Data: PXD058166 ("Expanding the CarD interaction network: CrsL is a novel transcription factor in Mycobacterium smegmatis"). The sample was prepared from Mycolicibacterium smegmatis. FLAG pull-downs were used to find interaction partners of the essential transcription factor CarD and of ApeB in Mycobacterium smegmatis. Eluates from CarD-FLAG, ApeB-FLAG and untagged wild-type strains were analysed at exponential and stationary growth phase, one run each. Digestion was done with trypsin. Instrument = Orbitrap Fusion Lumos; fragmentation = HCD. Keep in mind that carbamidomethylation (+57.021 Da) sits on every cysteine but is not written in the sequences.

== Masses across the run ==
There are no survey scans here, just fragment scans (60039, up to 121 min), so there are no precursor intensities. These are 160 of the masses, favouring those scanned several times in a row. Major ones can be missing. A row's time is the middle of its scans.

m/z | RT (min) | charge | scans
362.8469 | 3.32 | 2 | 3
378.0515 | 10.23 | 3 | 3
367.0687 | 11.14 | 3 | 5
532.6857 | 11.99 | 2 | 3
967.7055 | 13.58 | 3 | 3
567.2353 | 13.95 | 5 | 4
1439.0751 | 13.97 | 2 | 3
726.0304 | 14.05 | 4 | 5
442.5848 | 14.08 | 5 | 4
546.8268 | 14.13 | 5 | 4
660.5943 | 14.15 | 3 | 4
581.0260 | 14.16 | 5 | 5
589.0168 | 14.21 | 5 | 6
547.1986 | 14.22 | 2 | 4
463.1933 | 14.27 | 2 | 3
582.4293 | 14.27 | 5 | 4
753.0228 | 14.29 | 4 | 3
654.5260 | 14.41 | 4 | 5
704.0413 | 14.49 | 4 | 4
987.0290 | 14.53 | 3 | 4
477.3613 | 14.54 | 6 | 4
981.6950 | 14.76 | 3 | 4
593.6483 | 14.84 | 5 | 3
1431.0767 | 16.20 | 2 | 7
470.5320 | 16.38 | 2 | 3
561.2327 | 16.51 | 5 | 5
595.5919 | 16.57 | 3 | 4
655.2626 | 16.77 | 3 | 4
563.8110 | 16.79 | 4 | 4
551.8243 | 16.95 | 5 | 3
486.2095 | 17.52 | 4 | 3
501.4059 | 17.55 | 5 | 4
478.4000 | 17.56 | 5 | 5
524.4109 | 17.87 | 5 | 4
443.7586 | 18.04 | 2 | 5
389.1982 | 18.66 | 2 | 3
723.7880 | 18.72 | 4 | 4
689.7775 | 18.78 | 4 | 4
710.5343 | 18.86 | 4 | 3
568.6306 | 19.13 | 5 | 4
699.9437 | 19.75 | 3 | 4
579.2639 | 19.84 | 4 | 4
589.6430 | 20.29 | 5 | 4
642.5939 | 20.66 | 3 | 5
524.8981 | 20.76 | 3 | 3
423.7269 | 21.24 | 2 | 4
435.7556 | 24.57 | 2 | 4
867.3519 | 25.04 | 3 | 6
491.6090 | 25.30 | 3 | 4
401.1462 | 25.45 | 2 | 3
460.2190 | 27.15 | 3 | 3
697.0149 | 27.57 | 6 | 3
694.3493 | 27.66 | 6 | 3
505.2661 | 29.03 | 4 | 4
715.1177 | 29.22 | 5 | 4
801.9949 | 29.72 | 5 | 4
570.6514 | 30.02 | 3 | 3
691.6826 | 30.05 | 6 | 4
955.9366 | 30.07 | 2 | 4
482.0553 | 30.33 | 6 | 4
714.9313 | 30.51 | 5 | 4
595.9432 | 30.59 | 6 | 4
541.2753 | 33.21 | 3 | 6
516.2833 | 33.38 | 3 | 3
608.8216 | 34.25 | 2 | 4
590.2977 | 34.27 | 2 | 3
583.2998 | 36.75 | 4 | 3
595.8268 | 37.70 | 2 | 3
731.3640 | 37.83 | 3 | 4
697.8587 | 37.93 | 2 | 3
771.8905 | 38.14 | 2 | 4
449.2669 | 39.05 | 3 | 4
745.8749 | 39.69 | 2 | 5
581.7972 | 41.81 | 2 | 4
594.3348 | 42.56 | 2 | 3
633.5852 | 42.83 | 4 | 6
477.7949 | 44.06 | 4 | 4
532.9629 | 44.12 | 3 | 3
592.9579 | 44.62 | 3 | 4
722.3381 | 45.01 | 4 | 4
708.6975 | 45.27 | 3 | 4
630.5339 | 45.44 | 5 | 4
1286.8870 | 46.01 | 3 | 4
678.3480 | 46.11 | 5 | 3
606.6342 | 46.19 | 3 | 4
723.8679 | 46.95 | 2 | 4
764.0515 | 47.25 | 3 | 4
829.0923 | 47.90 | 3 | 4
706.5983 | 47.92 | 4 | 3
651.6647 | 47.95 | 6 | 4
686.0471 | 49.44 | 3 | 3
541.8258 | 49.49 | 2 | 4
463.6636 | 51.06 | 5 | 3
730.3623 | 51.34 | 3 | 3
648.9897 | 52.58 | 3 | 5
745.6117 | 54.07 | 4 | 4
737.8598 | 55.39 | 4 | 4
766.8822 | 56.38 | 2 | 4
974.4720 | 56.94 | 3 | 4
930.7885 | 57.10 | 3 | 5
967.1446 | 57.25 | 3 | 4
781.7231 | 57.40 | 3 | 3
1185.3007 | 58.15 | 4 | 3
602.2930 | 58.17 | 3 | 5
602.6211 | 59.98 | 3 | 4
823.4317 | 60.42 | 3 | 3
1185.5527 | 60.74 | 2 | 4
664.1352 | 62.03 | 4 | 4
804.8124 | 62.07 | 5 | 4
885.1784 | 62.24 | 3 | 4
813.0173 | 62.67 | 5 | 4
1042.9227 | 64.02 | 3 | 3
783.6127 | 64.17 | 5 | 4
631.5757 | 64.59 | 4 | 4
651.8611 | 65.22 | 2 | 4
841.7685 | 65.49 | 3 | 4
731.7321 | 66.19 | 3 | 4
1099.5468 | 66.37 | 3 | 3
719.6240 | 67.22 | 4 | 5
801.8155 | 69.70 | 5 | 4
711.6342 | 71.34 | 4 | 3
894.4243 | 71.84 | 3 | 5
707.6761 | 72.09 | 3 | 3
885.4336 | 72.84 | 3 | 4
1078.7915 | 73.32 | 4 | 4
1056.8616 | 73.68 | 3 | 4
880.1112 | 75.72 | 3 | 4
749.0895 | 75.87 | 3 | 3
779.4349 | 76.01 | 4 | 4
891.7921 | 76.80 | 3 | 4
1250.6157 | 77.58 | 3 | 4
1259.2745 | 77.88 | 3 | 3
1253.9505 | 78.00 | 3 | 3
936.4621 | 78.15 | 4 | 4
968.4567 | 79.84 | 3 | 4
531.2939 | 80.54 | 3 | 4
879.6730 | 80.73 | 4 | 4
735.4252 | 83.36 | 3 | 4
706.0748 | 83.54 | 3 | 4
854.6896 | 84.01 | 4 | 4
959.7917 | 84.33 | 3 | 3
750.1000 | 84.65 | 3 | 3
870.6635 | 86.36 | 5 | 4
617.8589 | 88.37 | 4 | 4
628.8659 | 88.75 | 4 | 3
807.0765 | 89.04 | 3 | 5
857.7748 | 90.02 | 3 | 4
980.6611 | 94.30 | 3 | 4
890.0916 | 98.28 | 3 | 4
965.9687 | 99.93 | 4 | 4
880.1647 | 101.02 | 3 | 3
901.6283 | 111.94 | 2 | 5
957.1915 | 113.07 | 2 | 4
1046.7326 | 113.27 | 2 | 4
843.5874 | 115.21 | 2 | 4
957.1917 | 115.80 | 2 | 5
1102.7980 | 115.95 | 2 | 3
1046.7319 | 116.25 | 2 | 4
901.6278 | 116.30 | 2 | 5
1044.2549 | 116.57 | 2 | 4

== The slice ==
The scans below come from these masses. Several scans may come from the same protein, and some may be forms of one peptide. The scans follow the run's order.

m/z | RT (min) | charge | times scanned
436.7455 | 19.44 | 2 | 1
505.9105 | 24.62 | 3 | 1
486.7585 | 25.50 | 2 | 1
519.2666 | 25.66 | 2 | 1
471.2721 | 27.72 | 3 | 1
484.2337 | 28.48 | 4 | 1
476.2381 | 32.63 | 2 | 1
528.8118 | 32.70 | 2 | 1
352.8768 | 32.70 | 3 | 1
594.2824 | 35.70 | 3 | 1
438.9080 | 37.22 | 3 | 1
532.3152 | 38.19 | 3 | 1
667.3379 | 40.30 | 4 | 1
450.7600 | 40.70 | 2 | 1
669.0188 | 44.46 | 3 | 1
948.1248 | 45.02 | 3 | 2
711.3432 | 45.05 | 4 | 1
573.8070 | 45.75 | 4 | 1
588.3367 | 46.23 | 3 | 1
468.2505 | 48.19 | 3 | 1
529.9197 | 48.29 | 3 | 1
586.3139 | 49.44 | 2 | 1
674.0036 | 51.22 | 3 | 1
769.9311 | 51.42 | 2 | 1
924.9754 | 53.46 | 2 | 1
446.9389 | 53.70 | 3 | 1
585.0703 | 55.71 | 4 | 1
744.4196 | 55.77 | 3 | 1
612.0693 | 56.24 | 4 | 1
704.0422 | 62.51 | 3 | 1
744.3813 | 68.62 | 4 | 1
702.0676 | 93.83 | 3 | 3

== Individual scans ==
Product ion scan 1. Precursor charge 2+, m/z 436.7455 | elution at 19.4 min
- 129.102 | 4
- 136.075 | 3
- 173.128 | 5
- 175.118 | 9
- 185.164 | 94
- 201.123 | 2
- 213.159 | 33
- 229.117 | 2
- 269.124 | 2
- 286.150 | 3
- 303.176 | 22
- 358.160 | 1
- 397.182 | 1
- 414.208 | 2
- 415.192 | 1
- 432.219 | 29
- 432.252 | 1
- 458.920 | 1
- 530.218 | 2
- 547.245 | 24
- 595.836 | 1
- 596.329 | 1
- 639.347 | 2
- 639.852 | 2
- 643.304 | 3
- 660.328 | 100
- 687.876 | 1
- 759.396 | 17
Annotation: 175.12 -> y1 +R, 303.18 -> y2 +Q, 432.22 -> y3 +E, 547.25 -> y4 +D, 660.33 -> y5 +L, 759.40 -> y6 +V, 213.16 -> b2 +IV, 286.15 -> y2-NH3, 414.21 -> y3-H2O, 415.19 -> y3-NH3, 530.22 -> y4-NH3, 643.30 -> y5-NH3, 185.16 -> a2, 201.12 -> internal LD-CO, 229.12 -> internal LD, 358.16 -> internal LDE
Putative peptide: IVLDEQR (confidence 99%)
Source protein: Glutamine--fructose-6-phosphate aminotransferase [isomerizing] (glmS, O68956)

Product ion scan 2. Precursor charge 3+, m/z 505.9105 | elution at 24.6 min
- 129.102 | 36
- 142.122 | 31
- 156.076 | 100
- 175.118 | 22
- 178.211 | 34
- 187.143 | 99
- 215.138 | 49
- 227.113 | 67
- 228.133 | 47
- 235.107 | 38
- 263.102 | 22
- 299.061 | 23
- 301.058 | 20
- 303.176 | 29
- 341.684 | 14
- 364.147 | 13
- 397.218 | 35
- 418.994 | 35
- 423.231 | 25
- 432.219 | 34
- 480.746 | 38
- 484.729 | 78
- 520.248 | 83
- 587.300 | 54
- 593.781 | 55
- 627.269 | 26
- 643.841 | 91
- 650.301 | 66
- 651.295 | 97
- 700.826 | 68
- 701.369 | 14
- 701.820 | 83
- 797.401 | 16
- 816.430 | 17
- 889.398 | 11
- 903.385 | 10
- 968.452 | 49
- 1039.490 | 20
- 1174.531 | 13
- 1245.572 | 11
Annotation: 175.12 -> y1 +R, 303.18 -> y3 +AG, 432.22 -> y4 +E, 341.68 -> y6²⁺ +HL, 968.45 -> y9 +GND, 484.73 -> y9²⁺, 1039.49 -> y10 +A, 520.25 -> y10²⁺, 593.78 -> y11²⁺ +F, 651.30 -> y12²⁺ +D, 701.82 -> y13²⁺ +T, 215.14 -> b2 +IT, 187.14 -> a2, 235.11 -> internal DF-CO, 263.10 -> internal DF, 364.15 -> internal TDF
Putative peptide: ITDFAGNDHLEAGR (confidence 99%)
Source protein: Glutamine--fructose-6-phosphate aminotransferase [isomerizing] (glmS, O68956)

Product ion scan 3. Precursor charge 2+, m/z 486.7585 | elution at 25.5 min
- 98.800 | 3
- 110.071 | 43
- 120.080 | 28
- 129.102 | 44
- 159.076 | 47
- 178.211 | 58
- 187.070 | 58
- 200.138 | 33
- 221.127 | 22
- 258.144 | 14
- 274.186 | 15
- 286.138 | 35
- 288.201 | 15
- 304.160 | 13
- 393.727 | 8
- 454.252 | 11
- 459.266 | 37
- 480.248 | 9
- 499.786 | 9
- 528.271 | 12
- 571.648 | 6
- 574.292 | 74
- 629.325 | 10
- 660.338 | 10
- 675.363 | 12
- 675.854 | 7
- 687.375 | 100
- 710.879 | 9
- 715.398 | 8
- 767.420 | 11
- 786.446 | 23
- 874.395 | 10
Annotation: 274.19 -> y2 +VR, 459.27 -> y4 +NA, 574.29 -> y5 +D, 687.38 -> y6 +L, 786.45 -> y7 +V, 393.73 -> y7²⁺, 187.07 -> b2 +DA, 286.14 -> b3 +V, 159.08 -> a2, 258.14 -> a3
Putative peptide: DAVLDNAVR (confidence 99%)
Source protein: Hydrolase, alpha/beta fold family protein (MSMEG_1352, A0QS51)

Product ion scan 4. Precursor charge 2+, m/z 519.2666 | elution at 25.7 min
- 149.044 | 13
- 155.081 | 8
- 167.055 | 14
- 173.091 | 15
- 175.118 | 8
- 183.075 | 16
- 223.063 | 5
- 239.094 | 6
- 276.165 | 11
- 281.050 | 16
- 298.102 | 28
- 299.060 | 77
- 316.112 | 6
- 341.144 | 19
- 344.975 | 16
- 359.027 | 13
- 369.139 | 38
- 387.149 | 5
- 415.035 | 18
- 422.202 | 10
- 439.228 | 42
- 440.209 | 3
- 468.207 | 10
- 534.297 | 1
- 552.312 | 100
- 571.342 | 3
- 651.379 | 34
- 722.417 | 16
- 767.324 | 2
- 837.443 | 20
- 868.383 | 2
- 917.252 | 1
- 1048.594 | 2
Annotation: 175.12 -> y1 +R, 276.17 -> y2 +T, 439.23 -> y3 +Y, 552.31 -> y4 +L, 651.38 -> y5 +V, 722.42 -> y6 +A, 837.44 -> y7 +D, 316.11 -> b3 +EAD, 387.15 -> b4 +A, 422.20 -> y3-NH3, 534.30 -> y4-H2O, 183.08 -> b2-H2O, 298.10 -> b3-H2O, 369.14 -> b4-H2O, 468.21 -> b5-H2O, 173.09 -> a2
Putative peptide: EADAVLYTR (confidence 99%)
Source protein: Glutamine--fructose-6-phosphate aminotransferase [isomerizing] (glmS, O68956)

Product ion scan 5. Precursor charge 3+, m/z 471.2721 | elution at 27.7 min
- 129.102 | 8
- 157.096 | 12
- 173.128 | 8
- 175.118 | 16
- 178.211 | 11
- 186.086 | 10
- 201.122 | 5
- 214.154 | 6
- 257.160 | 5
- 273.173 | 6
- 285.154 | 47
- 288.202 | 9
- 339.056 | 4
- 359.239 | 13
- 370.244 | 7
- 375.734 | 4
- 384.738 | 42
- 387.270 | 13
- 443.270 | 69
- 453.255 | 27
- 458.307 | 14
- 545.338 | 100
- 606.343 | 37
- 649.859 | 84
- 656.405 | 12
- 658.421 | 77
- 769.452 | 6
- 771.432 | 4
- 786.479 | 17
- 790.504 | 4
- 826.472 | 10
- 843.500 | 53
Annotation: 175.12 -> y1 +R, 288.20 -> y2 +L, 359.24 -> y3 +A, 656.41 -> y6 +SPL, 771.43 -> y7 +D, 606.34 -> y11²⁺, 649.86 -> y12²⁺ +S, 201.12 -> b2 +LS, 173.13 -> a2
Putative peptide: LSGQRVDSPLALR (confidence 99%)
Source protein: Hydrolase, alpha/beta fold family protein (MSMEG_1352, A0QS51)
Probable second peptide in the scan: VGQISAVIR, 2+, precursor 471.79. Ions: 157.10 -> b2, 285.15 -> b3, 387.27 -> y3, 458.31 -> y4, 545.34 -> y5, 658.42 -> y6, 786.48 -> y7, 843.50 -> y8

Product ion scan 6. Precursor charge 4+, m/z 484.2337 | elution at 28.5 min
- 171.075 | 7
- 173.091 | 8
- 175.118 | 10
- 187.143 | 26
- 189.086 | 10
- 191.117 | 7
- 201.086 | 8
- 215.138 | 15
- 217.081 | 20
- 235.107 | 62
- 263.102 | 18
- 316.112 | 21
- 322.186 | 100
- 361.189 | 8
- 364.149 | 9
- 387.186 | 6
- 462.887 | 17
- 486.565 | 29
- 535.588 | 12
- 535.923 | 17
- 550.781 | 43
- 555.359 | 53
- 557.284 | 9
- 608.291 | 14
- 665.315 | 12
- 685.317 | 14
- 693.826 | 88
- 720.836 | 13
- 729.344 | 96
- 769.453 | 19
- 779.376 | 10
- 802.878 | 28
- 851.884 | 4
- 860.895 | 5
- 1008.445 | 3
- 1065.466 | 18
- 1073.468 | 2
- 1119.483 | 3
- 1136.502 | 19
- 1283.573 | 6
Compared with scan 2, the neutral mass is about 418.20 Da heavier. The peaks in common include scan 2's b2 and y1. Moved by the same mass, divided by the ion's charge: scan 2's y6²⁺ to 550.78 (y9²⁺ here), y9²⁺ to 693.83 (y12²⁺ here), y10²⁺ to 729.34 (y13²⁺ here), y11²⁺ to 802.88 (y14²⁺ here).
Annotation: 175.12 -> y1 +R, 322.19 -> y2 +F, 361.19 -> y6²⁺, 550.78 -> y9²⁺ +HLE, 608.29 -> y10²⁺ +D, 665.32 -> y11²⁺ +N, 693.83 -> y12²⁺ +G, 462.89 -> y12³⁺, 729.34 -> y13²⁺ +A, 486.57 -> y13³⁺, 802.88 -> y14²⁺ +F, 535.59 -> y14³⁺, 215.14 -> b2 +IT, 685.32 -> y12-NH3²⁺, 720.84 -> y13-NH3²⁺, 851.88 -> y15-NH3²⁺, 187.14 -> a2, 173.09 -> internal EA-CO, 189.09 -> internal TD-CO, 201.09 -> internal EA, 217.08 -> internal TD, 235.11 -> internal DF-CO, 263.10 -> internal DF, 364.15 -> internal TDF, 535.92 -> y14³⁺ M+1
Putative peptide: ITDFAGNDHLEAGRDFR (confidence 99%)
Source protein: Glutamine--fructose-6-phosphate aminotransferase [isomerizing] (glmS, O68956)

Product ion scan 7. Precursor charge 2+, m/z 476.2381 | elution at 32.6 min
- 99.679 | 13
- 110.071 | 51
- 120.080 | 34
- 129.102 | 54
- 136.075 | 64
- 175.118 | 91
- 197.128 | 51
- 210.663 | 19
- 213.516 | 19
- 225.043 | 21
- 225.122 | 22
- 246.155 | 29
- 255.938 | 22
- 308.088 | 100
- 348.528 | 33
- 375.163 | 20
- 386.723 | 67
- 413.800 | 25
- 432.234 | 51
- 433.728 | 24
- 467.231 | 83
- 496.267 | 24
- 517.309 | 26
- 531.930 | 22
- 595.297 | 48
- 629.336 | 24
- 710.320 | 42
Annotation: 175.12 -> y1 +R, 246.16 -> y2 +A, 432.23 -> y3 +W, 595.30 -> y4 +Y, 710.32 -> y5 +D, 225.12 -> b2-NH3, 467.23 -> precursor-H2O²⁺, 136.08 -> imm(Y)
Putative peptide: QLDYWAR (confidence 95%)
Source protein: Transcriptional regulator, MerR family (MSMEI_3558, I7GA51)

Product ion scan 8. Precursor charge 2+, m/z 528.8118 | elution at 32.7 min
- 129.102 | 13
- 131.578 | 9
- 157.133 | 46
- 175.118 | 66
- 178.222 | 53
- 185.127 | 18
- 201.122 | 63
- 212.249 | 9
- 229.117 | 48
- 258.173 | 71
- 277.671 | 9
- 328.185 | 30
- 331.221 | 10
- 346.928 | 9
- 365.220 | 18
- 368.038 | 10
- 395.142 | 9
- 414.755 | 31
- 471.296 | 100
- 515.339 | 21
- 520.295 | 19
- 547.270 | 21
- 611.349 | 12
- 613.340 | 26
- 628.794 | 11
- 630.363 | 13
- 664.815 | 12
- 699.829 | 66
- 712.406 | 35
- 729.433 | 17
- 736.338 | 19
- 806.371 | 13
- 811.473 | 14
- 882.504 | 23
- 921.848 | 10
Annotation: 175.12 -> y1 +R, 331.22 -> y2 +R, 515.34 -> y4 +AL, 258.17 -> y4²⁺, 630.36 -> y5 +D, 729.43 -> y6 +V, 365.22 -> y6²⁺, 414.76 -> y7²⁺ +V, 471.30 -> y8²⁺ +I, 229.12 -> b2 +DI, 328.19 -> b3 +V, 882.50 -> b8, 613.34 -> y5-NH3, 712.41 -> y6-NH3, 811.47 -> y7-NH3, 201.12 -> a2, 520.30 -> precursor-NH3²⁺, 157.13 -> internal AL-CO, 185.13 -> internal AL
Putative peptide: DIVVDALRR (confidence 99%)
Source protein: Glutamine--fructose-6-phosphate aminotransferase [isomerizing] (glmS, O68956)

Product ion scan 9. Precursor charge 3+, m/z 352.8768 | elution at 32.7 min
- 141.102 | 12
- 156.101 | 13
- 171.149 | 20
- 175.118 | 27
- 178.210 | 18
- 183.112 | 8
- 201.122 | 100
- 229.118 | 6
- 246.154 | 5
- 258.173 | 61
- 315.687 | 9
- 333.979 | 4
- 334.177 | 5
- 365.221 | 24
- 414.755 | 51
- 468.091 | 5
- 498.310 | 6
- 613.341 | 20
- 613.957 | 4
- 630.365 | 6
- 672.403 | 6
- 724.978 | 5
The same neutral mass as scan 8, at another charge and at about the same time. The peaks in common include that scan's b2, y1, y4²⁺, y5, y6²⁺ and y7²⁺.
Annotation: 175.12 -> y1 +R, 258.17 -> y4²⁺ +ALR, 630.37 -> y5 +D, 315.69 -> y5²⁺, 365.22 -> y6²⁺ +V, 414.76 -> y7²⁺ +V, 229.12 -> b2 +DI, 498.31 -> y4-NH3, 613.34 -> y5-NH3, 201.12 -> a2
Putative peptide: DIVVDALRR (confidence 99%)
Source protein: Glutamine--fructose-6-phosphate aminotransferase [isomerizing] (glmS, O68956)

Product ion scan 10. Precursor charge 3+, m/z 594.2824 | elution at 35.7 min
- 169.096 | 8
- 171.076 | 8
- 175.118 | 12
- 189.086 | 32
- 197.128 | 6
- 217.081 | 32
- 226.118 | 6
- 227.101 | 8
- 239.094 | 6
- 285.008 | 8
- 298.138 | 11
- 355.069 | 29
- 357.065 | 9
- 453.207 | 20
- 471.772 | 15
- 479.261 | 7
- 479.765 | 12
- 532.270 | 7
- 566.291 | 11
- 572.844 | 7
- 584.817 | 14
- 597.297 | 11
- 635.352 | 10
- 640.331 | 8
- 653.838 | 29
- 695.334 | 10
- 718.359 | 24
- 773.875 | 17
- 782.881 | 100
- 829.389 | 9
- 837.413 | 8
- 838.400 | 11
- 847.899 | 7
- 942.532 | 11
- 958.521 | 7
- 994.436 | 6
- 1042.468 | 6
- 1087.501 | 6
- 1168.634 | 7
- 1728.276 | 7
Annotation: 175.12 -> y1 +R, 453.21 -> y3 +YD, 566.29 -> y4 +L, 695.33 -> y5 +E, 837.41 -> y7 +AA, 597.30 -> y10²⁺ +RAE, 653.84 -> y11²⁺ +I, 718.36 -> y12²⁺ +E, 782.88 -> y13²⁺ +E, 217.08 -> b2 +SE, 773.88 -> y13-H2O²⁺, 838.40 -> y14-H2O²⁺, 189.09 -> a2
Putative peptide: SEEEIRAEAAELYDR (confidence 99%)
Source protein: Hydrolase, alpha/beta fold family protein (MSMEG_1352, A0QS51)

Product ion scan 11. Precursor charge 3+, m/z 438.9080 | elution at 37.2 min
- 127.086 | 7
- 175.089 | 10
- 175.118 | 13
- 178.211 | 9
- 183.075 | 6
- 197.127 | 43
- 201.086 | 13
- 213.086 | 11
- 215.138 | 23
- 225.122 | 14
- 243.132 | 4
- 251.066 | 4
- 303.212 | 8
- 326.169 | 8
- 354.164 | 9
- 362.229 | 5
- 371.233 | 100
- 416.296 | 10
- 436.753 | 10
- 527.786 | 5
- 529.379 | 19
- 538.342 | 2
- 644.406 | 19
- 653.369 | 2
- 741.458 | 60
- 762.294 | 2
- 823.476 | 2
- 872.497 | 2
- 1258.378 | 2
Annotation: 175.12 -> y1 +R, 303.21 -> y2 +K, 416.30 -> y3 +I, 529.38 -> y4 +L, 644.41 -> y5 +D, 741.46 -> y6 +P, 371.23 -> y6²⁺, 872.50 -> y7 +M, 436.75 -> y7²⁺, 243.13 -> b2 +EL, 362.23 -> y6-H2O²⁺, 527.79 -> y9-H2O²⁺, 225.12 -> b2-H2O, 354.16 -> b3-H2O, 215.14 -> a2, 183.08 -> internal EA-H2O, 201.09 -> internal EA, 213.09 -> internal PD, 326.17 -> internal PDL
Putative peptide: ELEAMPDLIKR (confidence 99%)
Source protein: Glutamine--fructose-6-phosphate aminotransferase [isomerizing] (glmS, O68956)

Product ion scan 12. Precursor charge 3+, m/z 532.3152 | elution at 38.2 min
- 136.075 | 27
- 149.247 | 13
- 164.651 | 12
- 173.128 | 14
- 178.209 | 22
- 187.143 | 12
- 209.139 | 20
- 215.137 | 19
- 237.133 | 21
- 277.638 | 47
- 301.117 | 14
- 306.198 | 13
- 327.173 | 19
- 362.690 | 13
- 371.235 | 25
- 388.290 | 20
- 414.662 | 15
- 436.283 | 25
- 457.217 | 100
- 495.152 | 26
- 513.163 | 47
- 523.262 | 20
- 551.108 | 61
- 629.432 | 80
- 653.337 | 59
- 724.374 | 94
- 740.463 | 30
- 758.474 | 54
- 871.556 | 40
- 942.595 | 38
Annotation: 388.29 -> y3 +KLK, 629.43 -> y6 +GAL, 758.47 -> y7 +E, 871.56 -> y8 +L, 436.28 -> y8²⁺, 942.60 -> y9 +A, 237.13 -> b2 +HV, 457.22 -> b4 +GY, 277.64 -> b5²⁺ +P, 653.34 -> b6 +V, 327.17 -> b6²⁺, 724.37 -> b7 +A, 362.69 -> b7²⁺, 740.46 -> y7-H2O, 209.14 -> a2, 136.08 -> imm(Y)
Putative peptide: HVGYPVALEGALKLK (confidence 99%)
Source protein: Glutamine--fructose-6-phosphate aminotransferase [isomerizing] (glmS, O68956)

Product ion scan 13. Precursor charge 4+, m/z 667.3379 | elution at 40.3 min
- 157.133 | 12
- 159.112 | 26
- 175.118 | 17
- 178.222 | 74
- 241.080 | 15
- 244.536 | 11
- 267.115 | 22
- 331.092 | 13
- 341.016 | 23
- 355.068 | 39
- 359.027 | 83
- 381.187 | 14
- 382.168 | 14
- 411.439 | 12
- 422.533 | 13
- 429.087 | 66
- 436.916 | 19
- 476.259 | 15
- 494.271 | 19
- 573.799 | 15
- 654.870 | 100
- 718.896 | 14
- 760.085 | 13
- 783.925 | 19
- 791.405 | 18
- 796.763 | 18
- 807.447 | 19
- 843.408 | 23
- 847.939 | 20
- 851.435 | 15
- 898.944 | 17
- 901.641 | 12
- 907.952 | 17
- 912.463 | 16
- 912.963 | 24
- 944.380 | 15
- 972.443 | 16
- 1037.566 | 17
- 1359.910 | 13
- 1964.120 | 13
Annotation: 175.12 -> y1 +R, 654.87 -> y13²⁺, 436.92 -> y13³⁺, 718.90 -> y14²⁺ +Q, 847.94 -> y16²⁺ +EE, 912.46 -> y17²⁺ +E, 843.41 -> b8, 972.44 -> b9 +E, 912.96 -> y17²⁺ M+1
Putative peptide: DRGWAASVEEEQPGVASIAAPVRDR (confidence 60%); alternatively another sequence or form (confidence 40%)
Source protein: Glycerol operon regulatory protein (MSMEG_6757, A0R727), if the peptide is right

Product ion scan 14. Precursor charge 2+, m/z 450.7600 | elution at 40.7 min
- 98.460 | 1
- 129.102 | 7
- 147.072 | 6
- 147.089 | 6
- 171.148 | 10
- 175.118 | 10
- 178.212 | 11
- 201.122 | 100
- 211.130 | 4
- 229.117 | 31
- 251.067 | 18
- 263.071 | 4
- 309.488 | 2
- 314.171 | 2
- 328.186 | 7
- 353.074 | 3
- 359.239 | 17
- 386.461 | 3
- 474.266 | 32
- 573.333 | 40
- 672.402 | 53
Against scan 9, this peptide measures about 156.10 Da lighter. Recurring here: that scan's b2 and y1. Shifted by that mass: scan 9's y5 to 474.27 (y4 here).
Annotation: 175.12 -> y1 +R, 359.24 -> y3 +AL, 474.27 -> y4 +D, 573.33 -> y5 +V, 672.40 -> y6 +V, 229.12 -> b2 +DI, 328.19 -> b3 +V, 201.12 -> a2, 314.17 -> internal VVD
Putative peptide: DIVVDALR (confidence 98%)
Source protein: Glutamine--fructose-6-phosphate aminotransferase [isomerizing] (glmS, O68956)

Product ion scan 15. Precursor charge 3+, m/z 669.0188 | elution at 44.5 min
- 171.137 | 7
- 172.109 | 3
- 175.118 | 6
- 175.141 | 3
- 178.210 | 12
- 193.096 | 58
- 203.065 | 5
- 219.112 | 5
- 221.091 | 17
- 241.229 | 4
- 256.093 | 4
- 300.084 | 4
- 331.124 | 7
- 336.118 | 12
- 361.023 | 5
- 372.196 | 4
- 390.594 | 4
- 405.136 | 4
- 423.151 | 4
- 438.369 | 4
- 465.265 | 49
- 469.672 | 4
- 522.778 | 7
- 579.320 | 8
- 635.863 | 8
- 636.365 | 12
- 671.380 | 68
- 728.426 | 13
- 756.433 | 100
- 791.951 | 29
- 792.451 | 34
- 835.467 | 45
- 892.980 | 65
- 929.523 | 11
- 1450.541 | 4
Annotation: 175.12 -> y1 +R, 929.52 -> y9, 465.27 -> y9²⁺, 522.78 -> y10²⁺ +D, 579.32 -> y11²⁺ +I, 635.86 -> y12²⁺ +L, 671.38 -> y13²⁺ +A, 756.43 -> y15²⁺ +GI, 791.95 -> y16²⁺ +A, 835.47 -> y17²⁺ +S, 892.98 -> y18²⁺ +D, 221.09 -> b2 +GY, 336.12 -> b3 +D, 423.15 -> b4 +S, 405.14 -> b4-H2O, 193.10 -> a2, 203.07 -> internal DS, 331.12 -> internal DSAG, 636.37 -> y12²⁺ M+1, 792.45 -> y16²⁺ M+1
Putative peptide: GYDSAGIALIDGNGGLTVRR (confidence 99%)
Source protein: Glutamine--fructose-6-phosphate aminotransferase [isomerizing] (glmS, O68956)

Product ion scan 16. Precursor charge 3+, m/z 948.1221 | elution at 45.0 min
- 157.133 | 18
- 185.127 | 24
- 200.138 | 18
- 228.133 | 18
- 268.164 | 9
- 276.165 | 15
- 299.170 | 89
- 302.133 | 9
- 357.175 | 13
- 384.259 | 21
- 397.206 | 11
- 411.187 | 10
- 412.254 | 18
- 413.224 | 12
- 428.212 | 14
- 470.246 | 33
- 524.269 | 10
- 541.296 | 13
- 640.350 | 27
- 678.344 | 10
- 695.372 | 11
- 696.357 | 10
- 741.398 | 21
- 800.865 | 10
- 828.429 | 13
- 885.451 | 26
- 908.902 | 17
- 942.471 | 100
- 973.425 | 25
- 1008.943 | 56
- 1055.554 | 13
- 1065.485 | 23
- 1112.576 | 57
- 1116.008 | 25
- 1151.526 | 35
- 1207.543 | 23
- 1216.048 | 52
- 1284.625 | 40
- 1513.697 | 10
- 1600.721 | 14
Annotation: 276.17 -> y2 +TR, 413.22 -> y3 +H, 470.25 -> y4 +G, 640.35 -> y6 +GL, 741.40 -> y7 +T, 828.43 -> y8 +S, 885.45 -> y9 +G, 942.47 -> y10 +G, 1055.55 -> y11 +L, 1112.58 -> y12 +G, 1284.63 -> y14 +GD, 1513.70 -> y16 +ND, 1600.72 -> y17 +S, 800.87 -> y17²⁺, 908.90 -> y19²⁺ +TD, 973.43 -> y20²⁺ +E, 1008.94 -> y21²⁺ +A, 1065.49 -> y22²⁺ +L, 1116.01 -> y23²⁺ +T, 1151.53 -> y24²⁺ +A, 1216.05 -> y25²⁺ +E, 185.13 -> b2 +LA, 299.17 -> b3 +N, 412.25 -> b4 +L, 541.30 -> b5 +E, 1207.54 -> y25-NH3²⁺, 524.27 -> b5-NH3, 695.37 -> b7-H2O, 696.36 -> b7-NH3, 157.13 -> a2, 384.26 -> a4, 200.14 -> internal NL-CO, 228.13 -> internal NL, 302.13 -> internal EAT, 357.18 -> internal NLE, 428.21 -> internal ANLE
Putative peptide: LANLEATLAETDSNDGDGLGGSTGLGHTR (confidence 99%)
Source protein: Glutamine--fructose-6-phosphate aminotransferase [isomerizing] (glmS, O68956)

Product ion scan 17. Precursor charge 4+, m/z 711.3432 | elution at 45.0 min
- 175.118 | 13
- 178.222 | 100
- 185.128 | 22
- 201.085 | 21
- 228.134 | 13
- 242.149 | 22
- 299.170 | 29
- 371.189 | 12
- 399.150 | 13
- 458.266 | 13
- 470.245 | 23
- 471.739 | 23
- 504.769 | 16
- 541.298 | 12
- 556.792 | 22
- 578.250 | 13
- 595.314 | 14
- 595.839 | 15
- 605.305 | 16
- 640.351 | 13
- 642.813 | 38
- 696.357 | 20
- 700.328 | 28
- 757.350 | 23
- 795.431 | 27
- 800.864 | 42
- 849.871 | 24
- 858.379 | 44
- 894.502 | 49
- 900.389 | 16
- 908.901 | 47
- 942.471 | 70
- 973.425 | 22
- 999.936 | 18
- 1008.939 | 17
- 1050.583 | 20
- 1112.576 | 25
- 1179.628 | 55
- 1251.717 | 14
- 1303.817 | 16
Same neutral mass as scan 16, at another charge and at about the same time. Recurring here: scan 16's y4, y6, y10, y12, y17²⁺, y19²⁺, y20²⁺ and y21²⁺.
Annotation: 175.12 -> y1 +R, 470.25 -> y4 +GHT, 640.35 -> y6 +GL, 942.47 -> y10, 471.74 -> y10²⁺, 1112.58 -> y12 +GL, 556.79 -> y12²⁺, 642.81 -> y14²⁺ +GD, 700.33 -> y15²⁺ +D, 757.35 -> y16²⁺ +N, 800.86 -> y17²⁺ +S, 858.38 -> y18²⁺ +D, 908.90 -> y19²⁺ +T, 973.43 -> y20²⁺ +E, 1008.94 -> y21²⁺ +A, 185.13 -> b2 +LA, 299.17 -> b3 +N, 541.30 -> b5 +LE, 605.31 -> y13-H2O²⁺, 849.87 -> y18-NH3²⁺, 900.39 -> y19-NH3²⁺, 999.94 -> y21-H2O²⁺, 696.36 -> b7-NH3, 201.09 -> internal EA, 228.13 -> internal NL
Putative peptide: LANLEATLAETDSNDGDGLGGSTGLGHTR (confidence 99%)
Source protein: Glutamine--fructose-6-phosphate aminotransferase [isomerizing] (glmS, O68956)

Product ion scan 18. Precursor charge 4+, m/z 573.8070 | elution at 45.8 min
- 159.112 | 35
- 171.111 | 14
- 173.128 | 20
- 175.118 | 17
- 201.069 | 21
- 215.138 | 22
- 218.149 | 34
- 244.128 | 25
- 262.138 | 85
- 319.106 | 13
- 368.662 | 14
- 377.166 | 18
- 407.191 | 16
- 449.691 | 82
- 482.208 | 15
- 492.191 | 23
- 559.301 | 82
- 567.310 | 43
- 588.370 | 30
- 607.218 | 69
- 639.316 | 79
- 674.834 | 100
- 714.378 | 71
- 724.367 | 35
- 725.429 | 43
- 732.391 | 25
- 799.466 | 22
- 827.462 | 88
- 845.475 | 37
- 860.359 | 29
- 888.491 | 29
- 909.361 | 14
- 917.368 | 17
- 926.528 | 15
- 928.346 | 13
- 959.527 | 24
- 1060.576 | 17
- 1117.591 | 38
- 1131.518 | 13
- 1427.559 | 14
Annotation: 218.15 -> y2 +AK, 588.37 -> y6, 725.43 -> y7 +H, 888.49 -> y8 +Y, 959.53 -> y9 +A, 1060.58 -> y10 +T, 1117.59 -> y11 +G, 559.30 -> y11²⁺, 639.32 -> y12²⁺ +C, 674.83 -> y13²⁺ +A, 724.37 -> y14²⁺ +V, 732.39 -> b6, 845.48 -> b7 +I, 567.31 -> b5-H2O, 714.38 -> b6-H2O, 827.46 -> b7-H2O, 926.53 -> b8-H2O, 215.14 -> a2, 171.11 -> internal VA, 244.13 -> internal DK, 319.11 -> internal CGT
Putative peptide: EIDKVFIVACGTAYHSGLLAK (confidence 99%)
Source protein: Glutamine--fructose-6-phosphate aminotransferase [isomerizing] (glmS, O68956)

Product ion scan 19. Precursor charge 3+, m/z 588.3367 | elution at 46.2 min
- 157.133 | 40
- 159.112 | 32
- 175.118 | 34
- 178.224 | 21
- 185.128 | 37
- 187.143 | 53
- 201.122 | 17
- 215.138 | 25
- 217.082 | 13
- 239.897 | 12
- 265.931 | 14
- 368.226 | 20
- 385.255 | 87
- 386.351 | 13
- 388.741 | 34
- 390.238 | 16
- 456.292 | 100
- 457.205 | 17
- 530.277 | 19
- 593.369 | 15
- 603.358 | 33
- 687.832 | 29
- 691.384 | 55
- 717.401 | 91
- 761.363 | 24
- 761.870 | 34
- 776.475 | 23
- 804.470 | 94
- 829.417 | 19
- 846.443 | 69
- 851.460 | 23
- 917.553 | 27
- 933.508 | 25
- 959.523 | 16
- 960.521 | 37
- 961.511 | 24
Annotation: 175.12 -> y1 +R, 385.26 -> y3 +PL, 456.29 -> y4 +A, 603.36 -> y5 +F, 717.40 -> y6 +N, 846.44 -> y7 +E, 959.52 -> y8 +I, 185.13 -> b2 +IA, 691.38 -> b7, 804.47 -> b8 +I, 917.55 -> b9 +I, 368.23 -> y3-NH3, 829.42 -> y7-NH3, 157.13 -> a2, 776.48 -> a8
Putative peptide: IAVVHNGIIENFAPLR (confidence 99%)
Source protein: Glutamine--fructose-6-phosphate aminotransferase [isomerizing] (glmS, O68956)

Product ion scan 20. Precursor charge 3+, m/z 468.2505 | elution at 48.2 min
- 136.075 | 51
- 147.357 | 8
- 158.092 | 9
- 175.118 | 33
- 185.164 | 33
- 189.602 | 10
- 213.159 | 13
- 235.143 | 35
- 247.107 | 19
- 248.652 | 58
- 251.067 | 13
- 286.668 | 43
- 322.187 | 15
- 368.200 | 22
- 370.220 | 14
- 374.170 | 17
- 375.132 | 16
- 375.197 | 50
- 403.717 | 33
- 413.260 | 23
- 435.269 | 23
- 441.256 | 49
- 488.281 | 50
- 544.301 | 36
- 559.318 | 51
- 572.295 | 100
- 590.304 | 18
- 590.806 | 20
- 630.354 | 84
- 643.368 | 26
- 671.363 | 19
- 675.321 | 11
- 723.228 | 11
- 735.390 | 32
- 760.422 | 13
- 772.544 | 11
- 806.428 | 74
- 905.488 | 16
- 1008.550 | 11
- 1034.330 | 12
Annotation: 175.12 -> y1 +R, 375.20 -> y3 +AE, 488.28 -> y4 +L, 559.32 -> y5 +A, 630.35 -> y6 +A, 213.16 -> b2 +VL, 158.09 -> y1-NH3, 185.16 -> a2, 375.13 -> internal AGMD
Putative peptide: VLAGMDSVAALAER (confidence 90%)
Source protein: Glutamine--fructose-6-phosphate aminotransferase [isomerizing] (glmS, O68956)
Probable second peptide in the scan: VRNAMVQYVAYHLFR, 4+, precursor 467.50. Ions: 322.19 -> y2, 370.22 -> b3, 435.27 -> y3, 441.26 -> b4, 572.30 -> b5, 671.36 -> b6, 735.39 -> y5, 806.43 -> y6

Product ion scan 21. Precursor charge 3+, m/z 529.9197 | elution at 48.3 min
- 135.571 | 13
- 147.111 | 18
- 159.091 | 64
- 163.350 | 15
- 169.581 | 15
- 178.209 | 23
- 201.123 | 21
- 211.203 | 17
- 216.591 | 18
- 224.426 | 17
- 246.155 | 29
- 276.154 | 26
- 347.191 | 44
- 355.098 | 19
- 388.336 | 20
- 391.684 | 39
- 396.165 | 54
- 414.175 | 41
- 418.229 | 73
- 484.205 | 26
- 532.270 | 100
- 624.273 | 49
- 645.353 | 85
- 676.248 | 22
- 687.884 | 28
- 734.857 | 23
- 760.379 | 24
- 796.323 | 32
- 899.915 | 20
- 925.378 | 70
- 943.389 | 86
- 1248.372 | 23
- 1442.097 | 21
Annotation: 147.11 -> y1 +K, 276.15 -> y2 +E, 347.19 -> y3 +A, 418.23 -> y4 +A, 532.27 -> y5 +N, 645.35 -> y6 +L, 760.38 -> y7 +D, 414.18 -> b3 +EFH, 943.39 -> b7, 396.17 -> b3-H2O, 624.27 -> b5-H2O, 925.38 -> b7-H2O, 159.09 -> imm(W)
Putative peptide: EFHIDWDLNAAEK (confidence 99%)
Source protein: Glutamine--fructose-6-phosphate aminotransferase [isomerizing] (glmS, O68956)

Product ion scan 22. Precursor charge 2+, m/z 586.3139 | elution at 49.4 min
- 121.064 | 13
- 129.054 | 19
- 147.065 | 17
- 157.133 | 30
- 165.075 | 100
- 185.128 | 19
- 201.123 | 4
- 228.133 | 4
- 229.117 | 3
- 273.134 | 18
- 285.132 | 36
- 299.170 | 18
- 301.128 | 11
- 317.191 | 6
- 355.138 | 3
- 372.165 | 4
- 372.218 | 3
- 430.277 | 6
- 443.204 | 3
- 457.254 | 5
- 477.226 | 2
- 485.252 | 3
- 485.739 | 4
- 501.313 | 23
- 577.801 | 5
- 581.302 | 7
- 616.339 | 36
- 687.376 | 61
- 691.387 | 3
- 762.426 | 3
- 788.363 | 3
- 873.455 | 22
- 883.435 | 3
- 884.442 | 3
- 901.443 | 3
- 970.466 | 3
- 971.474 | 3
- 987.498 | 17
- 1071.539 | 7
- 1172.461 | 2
Annotation: 317.19 -> y3 +AAR, 430.28 -> y4 +L, 501.31 -> y5 +A, 616.34 -> y6 +D, 687.38 -> y7 +A, 873.46 -> y8 +W, 987.50 -> y9 +N, 185.13 -> b2 +AL, 299.17 -> b3 +N, 485.25 -> b4 +W, 970.47 -> y9-NH3, 485.74 -> y9-NH3²⁺, 157.13 -> a2, 457.25 -> a4, 577.80 -> precursor-NH3²⁺, 228.13 -> internal LN, 273.13 -> internal NW-CO, 301.13 -> internal NW, 372.17 -> internal NWA, 971.47 -> y9-NH3 M+1
Putative peptide: ALNWADALAAR (confidence 99%)
Source protein: Glycerol operon regulatory protein (MSMEG_6757, A0R727)

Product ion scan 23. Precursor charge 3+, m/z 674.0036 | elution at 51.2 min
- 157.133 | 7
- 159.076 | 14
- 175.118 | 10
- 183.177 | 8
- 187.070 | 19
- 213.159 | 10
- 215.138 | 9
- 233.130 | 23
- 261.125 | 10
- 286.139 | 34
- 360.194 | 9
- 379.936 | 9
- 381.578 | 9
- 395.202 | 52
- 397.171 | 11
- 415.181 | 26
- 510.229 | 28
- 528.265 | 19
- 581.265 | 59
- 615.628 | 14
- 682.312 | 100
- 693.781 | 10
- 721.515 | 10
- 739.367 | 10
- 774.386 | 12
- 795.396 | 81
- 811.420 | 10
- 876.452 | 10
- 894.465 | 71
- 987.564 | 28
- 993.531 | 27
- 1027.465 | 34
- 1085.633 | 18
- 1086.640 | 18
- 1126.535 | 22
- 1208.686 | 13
Annotation: 175.12 -> y1 +R, 395.20 -> y3 +GY, 510.23 -> y4 +D, 581.27 -> y5 +A, 682.31 -> y6 +T, 795.40 -> y7 +L, 894.47 -> y8 +V, 993.53 -> y9 +V, 187.07 -> b2 +DA, 286.14 -> b3 +V, 415.18 -> b4 +E, 528.27 -> b5 +L, 1027.47 -> b10, 1126.54 -> b11 +V, 876.45 -> y8-H2O, 397.17 -> b4-H2O, 159.08 -> a2, 213.16 -> internal VL, 215.14 -> internal LT
Putative peptide: DAVELGQDQAVVLTADGYR (confidence 99%)
Source protein: Glutamine--fructose-6-phosphate aminotransferase [isomerizing] (glmS, O68956)

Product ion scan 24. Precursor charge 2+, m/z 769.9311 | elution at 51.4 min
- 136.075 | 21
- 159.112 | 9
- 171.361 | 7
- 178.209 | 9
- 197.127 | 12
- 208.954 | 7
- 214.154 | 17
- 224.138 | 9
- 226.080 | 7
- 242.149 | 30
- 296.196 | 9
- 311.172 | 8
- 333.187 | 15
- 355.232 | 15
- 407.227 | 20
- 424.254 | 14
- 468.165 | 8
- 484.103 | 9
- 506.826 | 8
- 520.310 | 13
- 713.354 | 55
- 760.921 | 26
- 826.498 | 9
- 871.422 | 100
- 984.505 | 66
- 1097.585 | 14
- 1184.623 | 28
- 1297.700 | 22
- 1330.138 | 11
Annotation: 333.19 -> y3 +ASR, 713.35 -> y7, 871.42 -> y9 +TG, 984.51 -> y10 +I, 1097.59 -> y11 +L, 1184.62 -> y12 +S, 1297.70 -> y13 +L, 242.15 -> b2 +QL, 355.23 -> b3 +L, 826.50 -> b8, 224.14 -> b2-H2O, 424.25 -> b4-H2O, 214.15 -> a2, 760.92 -> precursor-H2O²⁺
Putative peptide: QLLSLITGPPADASR (confidence 99%)
Source protein: Hydrolase, alpha/beta fold family protein (MSMEG_1352, A0QS51)

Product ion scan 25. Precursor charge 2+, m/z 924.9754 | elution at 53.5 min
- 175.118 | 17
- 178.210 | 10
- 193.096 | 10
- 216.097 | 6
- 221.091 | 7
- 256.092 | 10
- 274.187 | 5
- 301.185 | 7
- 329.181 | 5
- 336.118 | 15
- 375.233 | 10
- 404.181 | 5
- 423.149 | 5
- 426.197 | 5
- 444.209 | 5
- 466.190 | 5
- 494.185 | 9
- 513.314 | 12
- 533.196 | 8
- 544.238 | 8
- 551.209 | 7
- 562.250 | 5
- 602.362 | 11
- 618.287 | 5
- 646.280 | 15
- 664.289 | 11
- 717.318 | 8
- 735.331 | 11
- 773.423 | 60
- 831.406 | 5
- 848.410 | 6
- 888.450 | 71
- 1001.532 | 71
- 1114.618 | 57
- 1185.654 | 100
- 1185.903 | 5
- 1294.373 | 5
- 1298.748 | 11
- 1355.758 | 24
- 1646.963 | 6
Against scan 15, this peptide measures about 156.10 Da lighter. Recurring here: that scan's b2, b3, b4 and y1. Moved by the same mass: that scan's y9 to 773.42 (y8 here).
Annotation: 175.12 -> y1 +R, 274.19 -> y2 +V, 375.23 -> y3 +T, 602.36 -> y6 +GGL, 773.42 -> y8 +GN, 888.45 -> y9 +D, 1001.53 -> y10 +I, 1114.62 -> y11 +L, 1185.65 -> y12 +A, 1298.75 -> y13 +I, 1355.76 -> y14 +G, 221.09 -> b2 +GY, 336.12 -> b3 +D, 423.15 -> b4 +S, 494.19 -> b5 +A, 551.21 -> b6 +G, 664.29 -> b7 +I, 735.33 -> b8 +A, 848.41 -> b9 +L, 533.20 -> b6-H2O, 646.28 -> b7-H2O, 717.32 -> b8-H2O, 193.10 -> a2, 466.19 -> a5, 216.10 -> internal SAG, 329.18 -> internal SAGI
Putative peptide: GYDSAGIALIDGNGGLTVR (confidence 99%)
Source protein: Glutamine--fructose-6-phosphate aminotransferase [isomerizing] (glmS, O68956)

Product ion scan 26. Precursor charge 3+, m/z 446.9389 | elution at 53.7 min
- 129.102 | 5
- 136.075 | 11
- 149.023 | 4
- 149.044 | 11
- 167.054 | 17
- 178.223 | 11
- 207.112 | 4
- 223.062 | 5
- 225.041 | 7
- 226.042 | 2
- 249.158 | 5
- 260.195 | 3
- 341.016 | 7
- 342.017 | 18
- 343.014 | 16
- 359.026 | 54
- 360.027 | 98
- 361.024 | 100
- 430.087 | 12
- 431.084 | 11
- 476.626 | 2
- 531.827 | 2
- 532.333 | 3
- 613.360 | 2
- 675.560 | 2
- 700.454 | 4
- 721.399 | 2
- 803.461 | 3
Annotation: 260.20 -> y2 +LK, 700.45 -> y6, 531.83 -> y9²⁺ +SFK, 613.36 -> y10²⁺ +Y, 129.10 -> y1-H2O, 249.16 -> a2, 136.08 -> imm(Y), 532.33 -> y9²⁺ M+1
Putative peptide: LYSFKDILVLK (confidence 80%); alternatively another sequence or form (confidence 20%)
Source protein: Transcriptional regulator, MerR family (MSMEI_3558, I7GA51), if the peptide is right

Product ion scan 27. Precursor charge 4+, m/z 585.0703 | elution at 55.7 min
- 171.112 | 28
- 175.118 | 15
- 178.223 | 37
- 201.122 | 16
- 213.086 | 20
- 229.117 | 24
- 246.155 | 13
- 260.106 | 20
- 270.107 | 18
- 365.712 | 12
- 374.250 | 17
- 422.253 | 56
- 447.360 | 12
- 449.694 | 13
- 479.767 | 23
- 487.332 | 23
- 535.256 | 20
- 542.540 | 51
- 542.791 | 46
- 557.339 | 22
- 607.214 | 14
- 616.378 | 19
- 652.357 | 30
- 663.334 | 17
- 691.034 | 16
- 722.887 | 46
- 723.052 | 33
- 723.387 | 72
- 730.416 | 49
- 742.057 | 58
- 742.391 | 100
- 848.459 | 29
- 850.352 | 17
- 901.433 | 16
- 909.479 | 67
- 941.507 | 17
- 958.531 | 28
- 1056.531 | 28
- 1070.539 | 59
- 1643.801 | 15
Annotation: 175.12 -> y1 +R, 246.16 -> y2 +A, 374.25 -> y3 +K, 487.33 -> y4 +L, 616.38 -> y5 +E, 730.42 -> y6 +N, 365.71 -> y6²⁺, 422.25 -> y7²⁺ +L, 958.53 -> y8 +D, 479.77 -> y8²⁺, 722.89 -> y13²⁺, 652.36 -> y17³⁺, 723.05 -> y19³⁺ +PD, 542.54 -> y19⁴⁺, 742.06 -> y20³⁺ +G, 171.11 -> b2 +LG, 941.51 -> y8-NH3, 270.11 -> internal GPD, 542.79 -> y19⁴⁺ M+1, 723.39 -> y19³⁺ M+1, 742.39 -> y20³⁺ M+1
Putative peptide: LGPDLFHLGSTQLDLNELKAR (confidence 99%)
Source protein: Glycerol operon regulatory protein (MSMEG_6757, A0R727)

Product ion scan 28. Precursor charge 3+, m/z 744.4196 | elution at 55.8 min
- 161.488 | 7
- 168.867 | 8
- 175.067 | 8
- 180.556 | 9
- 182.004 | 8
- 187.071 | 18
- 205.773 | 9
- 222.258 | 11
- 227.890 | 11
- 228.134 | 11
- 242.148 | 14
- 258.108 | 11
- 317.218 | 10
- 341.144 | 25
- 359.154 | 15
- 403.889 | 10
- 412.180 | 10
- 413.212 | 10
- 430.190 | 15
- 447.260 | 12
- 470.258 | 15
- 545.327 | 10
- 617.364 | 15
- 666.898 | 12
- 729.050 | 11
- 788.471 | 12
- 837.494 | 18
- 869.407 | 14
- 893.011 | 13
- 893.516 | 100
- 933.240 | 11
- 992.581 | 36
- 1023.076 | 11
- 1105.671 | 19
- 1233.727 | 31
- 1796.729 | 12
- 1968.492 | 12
Annotation: 317.22 -> y3 +LGK, 893.52 -> y9, 447.26 -> y9²⁺, 992.58 -> y10 +V, 1105.67 -> y11 +I, 1233.73 -> y13 +GA, 617.36 -> y13²⁺, 666.90 -> y14²⁺ +V, 837.49 -> y17²⁺ +VLE, 1023.08 -> y21²⁺, 187.07 -> b2 +AD, 258.11 -> b3 +A, 359.15 -> b4 +T, 430.19 -> b5 +A, 893.01 -> y18-NH3²⁺, 341.14 -> b4-H2O, 412.18 -> b5-H2O, 228.13 -> internal QV, 242.15 -> internal GAI, 470.26 -> internal QVLE
Putative peptide: ADATAQVLEVGAIVPLHASALGK (confidence 99%)
Source protein: Glycerol operon regulatory protein (MSMEG_6757, A0R727)

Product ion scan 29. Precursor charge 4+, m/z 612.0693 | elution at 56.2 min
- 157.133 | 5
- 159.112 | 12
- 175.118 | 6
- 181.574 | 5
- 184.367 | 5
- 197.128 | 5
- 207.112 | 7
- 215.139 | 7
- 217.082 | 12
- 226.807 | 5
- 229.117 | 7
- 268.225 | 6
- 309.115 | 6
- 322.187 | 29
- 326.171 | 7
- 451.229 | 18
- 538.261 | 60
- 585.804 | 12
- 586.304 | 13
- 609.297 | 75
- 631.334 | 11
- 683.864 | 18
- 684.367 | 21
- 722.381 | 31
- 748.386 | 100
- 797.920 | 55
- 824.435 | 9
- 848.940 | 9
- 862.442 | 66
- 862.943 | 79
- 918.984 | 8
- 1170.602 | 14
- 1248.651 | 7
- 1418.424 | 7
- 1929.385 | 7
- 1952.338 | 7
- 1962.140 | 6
Annotation: 175.12 -> y1 +R, 322.19 -> y2 +F, 451.23 -> y3 +E, 538.26 -> y4 +S, 609.30 -> y5 +A, 722.38 -> y6 +L, 1170.60 -> b9, 585.80 -> b9²⁺, 683.86 -> b11²⁺ +PV, 748.39 -> b12²⁺ +E, 797.92 -> b13²⁺ +V, 862.44 -> b14²⁺ +E, 918.98 -> b15²⁺ +L, 207.11 -> a2, 197.13 -> internal PV, 217.08 -> internal SE, 229.12 -> internal VE, 326.17 -> internal PVE, 586.30 -> b9²⁺ M+1, 684.37 -> b11²⁺ M+1, 862.94 -> b14²⁺ M+1
Putative peptide: YAIEHWTRLPVEVELASEFR (confidence 99%)
Source protein: Glutamine--fructose-6-phosphate aminotransferase [isomerizing] (glmS, O68956)

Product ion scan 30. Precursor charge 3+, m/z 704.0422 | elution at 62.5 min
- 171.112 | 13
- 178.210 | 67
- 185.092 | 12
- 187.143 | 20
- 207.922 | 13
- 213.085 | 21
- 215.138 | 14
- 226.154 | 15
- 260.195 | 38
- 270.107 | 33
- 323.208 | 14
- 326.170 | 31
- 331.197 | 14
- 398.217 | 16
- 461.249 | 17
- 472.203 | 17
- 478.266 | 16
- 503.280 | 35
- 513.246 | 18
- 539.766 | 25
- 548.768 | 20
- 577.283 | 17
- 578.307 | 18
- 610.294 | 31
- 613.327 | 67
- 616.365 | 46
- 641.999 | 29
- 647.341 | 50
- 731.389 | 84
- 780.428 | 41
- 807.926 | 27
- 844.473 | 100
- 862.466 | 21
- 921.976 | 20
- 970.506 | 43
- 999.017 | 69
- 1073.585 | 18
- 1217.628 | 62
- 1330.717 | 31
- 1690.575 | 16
Relative to scan 27, the neutral mass is about 227.15 Da lighter. Recurring here: that scan's b2. Moved by the same mass, divided by the ion's charge: that scan's y6 to 503.28 (y4 here), y8 to 731.39 (y6 here), y19³⁺ to 647.34 (y17³⁺ here).
Annotation: 260.20 -> y2 +LK, 503.28 -> y4 +NE, 616.37 -> y5 +L, 731.39 -> y6 +D, 844.47 -> y7 +L, 1073.59 -> y9 +TQ, 1217.63 -> y11 +GS, 1330.72 -> y12 +L, 807.93 -> y14²⁺ +FH, 921.98 -> y16²⁺ +DL, 970.51 -> y17²⁺ +P, 647.34 -> y17³⁺, 999.02 -> y18²⁺ +G, 171.11 -> b2 +LG, 478.27 -> b5-H2O, 185.09 -> internal PD-CO, 213.09 -> internal PD, 270.11 -> internal GPD, 326.17 -> internal PDL, 398.22 -> internal LFH, 472.20 -> internal DLNE, 513.25 -> internal DLFH, 610.29 -> internal PDLFH
Putative peptide: LGPDLFHLGSTQLDLNELK (confidence 99%)
Source protein: Glycerol operon regulatory protein (MSMEG_6757, A0R727)

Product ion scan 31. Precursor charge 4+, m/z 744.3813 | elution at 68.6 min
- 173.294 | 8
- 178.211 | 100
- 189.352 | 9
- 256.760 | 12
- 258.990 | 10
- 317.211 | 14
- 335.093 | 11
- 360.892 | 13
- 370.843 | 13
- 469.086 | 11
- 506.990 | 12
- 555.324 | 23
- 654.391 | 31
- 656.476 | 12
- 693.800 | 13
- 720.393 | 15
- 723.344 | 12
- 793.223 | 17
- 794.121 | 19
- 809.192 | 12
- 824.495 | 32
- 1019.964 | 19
Annotation: 555.32 -> b5, 654.39 -> b6 +V, 824.50 -> b8 +LG
Putative peptide: RSTPLVLGIGDGEMFVGSDVAAFIEHTR (confidence 60%); alternatively another sequence or form (confidence 40%)
Source protein: Glutamine--fructose-6-phosphate aminotransferase [isomerizing] (glmS, O68956), if the peptide is right

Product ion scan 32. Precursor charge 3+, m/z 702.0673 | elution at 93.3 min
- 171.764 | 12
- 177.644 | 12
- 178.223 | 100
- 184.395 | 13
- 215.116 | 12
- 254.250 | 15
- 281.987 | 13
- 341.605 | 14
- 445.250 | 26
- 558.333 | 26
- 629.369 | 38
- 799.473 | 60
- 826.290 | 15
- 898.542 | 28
Annotation: 445.25 -> y4, 558.33 -> y5 +L, 629.37 -> y6 +A, 799.47 -> y8 +GL, 898.54 -> y9 +V
Putative peptide: TFLAQIAANYLVGLALAQAR (confidence 90%)
Source protein: Glutamine--fructose-6-phosphate aminotransferase [isomerizing] (glmS, O68956)

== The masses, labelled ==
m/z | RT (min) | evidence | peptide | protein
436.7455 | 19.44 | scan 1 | IVLDEQR | glmS
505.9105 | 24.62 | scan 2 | ITDFAGNDHLEAGR | glmS
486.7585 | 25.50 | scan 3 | DAVLDNAVR | Hydrolase, alpha/beta fold family protein (A0QS51)
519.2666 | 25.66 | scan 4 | EADAVLYTR | glmS
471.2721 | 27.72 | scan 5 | LSGQRVDSPLALR | Hydrolase, alpha/beta fold family protein (A0QS51)
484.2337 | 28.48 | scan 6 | ITDFAGNDHLEAGRDFR | glmS
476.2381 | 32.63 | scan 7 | QLDYWAR | Transcriptional regulator, MerR family (I7GA51)
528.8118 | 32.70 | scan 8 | DIVVDALRR | glmS
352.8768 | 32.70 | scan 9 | DIVVDALRR | glmS
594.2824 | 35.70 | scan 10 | SEEEIRAEAAELYDR | Hydrolase, alpha/beta fold family protein (A0QS51)
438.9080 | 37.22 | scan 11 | ELEAMPDLIKR | glmS
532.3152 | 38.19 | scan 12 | HVGYPVALEGALKLK | glmS
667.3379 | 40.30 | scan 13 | DRGWAASVEEEQPGVASIAAPVRDR (uncertain) | Glycerol operon regulatory protein (A0R727), if the peptide is right
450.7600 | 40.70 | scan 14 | DIVVDALR | glmS
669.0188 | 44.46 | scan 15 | GYDSAGIALIDGNGGLTVRR | glmS
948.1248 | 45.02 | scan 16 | LANLEATLAETDSNDGDGLGGSTGLGHTR | glmS
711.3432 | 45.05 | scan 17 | LANLEATLAETDSNDGDGLGGSTGLGHTR | glmS
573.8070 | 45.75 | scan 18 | EIDKVFIVACGTAYHSGLLAK | glmS
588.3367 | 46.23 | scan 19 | IAVVHNGIIENFAPLR | glmS
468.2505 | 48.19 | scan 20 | VLAGMDSVAALAER | glmS
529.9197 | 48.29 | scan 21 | EFHIDWDLNAAEK | glmS
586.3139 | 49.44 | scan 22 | ALNWADALAAR | Glycerol operon regulatory protein (A0R727)
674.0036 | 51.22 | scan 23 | DAVELGQDQAVVLTADGYR | glmS
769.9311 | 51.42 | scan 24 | QLLSLITGPPADASR | Hydrolase, alpha/beta fold family protein (A0QS51)
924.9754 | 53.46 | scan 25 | GYDSAGIALIDGNGGLTVR | glmS
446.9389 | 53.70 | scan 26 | LYSFKDILVLK (uncertain) | Transcriptional regulator, MerR family (I7GA51), if the peptide is right
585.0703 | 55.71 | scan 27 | LGPDLFHLGSTQLDLNELKAR | Glycerol operon regulatory protein (A0R727)
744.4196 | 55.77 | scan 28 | ADATAQVLEVGAIVPLHASALGK | Glycerol operon regulatory protein (A0R727)
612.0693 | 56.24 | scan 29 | YAIEHWTRLPVEVELASEFR | glmS
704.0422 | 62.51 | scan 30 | LGPDLFHLGSTQLDLNELK | Glycerol operon regulatory protein (A0R727)
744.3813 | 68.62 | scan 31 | RSTPLVLGIGDGEMFVGSDVAAFIEHTR (uncertain) | glmS, if the peptide is right
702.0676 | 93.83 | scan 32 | TFLAQIAANYLVGLALAQAR | glmS

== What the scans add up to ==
- Scans 1, 2, 4, 6, 8, 9, 11, 12, 14, 15, 16, 17, 18, 19, 20, 21, 23, 25, 29 and 32: 18 peptides of Glutamine--fructose-6-phosphate aminotransferase [isomerizing] (glmS, O68956). These scans cover residues 15-23, 28-47, 52-80, 102-117, 214-262, 293-299, 307-347, 399-407, 419-438, 452-476 and 489-503 of its 628 residues. Scan 31 may belong here too.
- Scans 3, 5, 10 and 24: 4 peptides of Hydrolase, alpha/beta fold family protein (MSMEG_1352, A0QS51). These scans cover residues 74-86, 166-189 and 202-216 of its 305 residues.
- Scans 22, 27, 28 and 30: 4 peptides of Glycerol operon regulatory protein (MSMEG_6757, A0R727). These scans cover residues 64-95 and 119-141 of its 253 residues. Scan 13 may belong here too.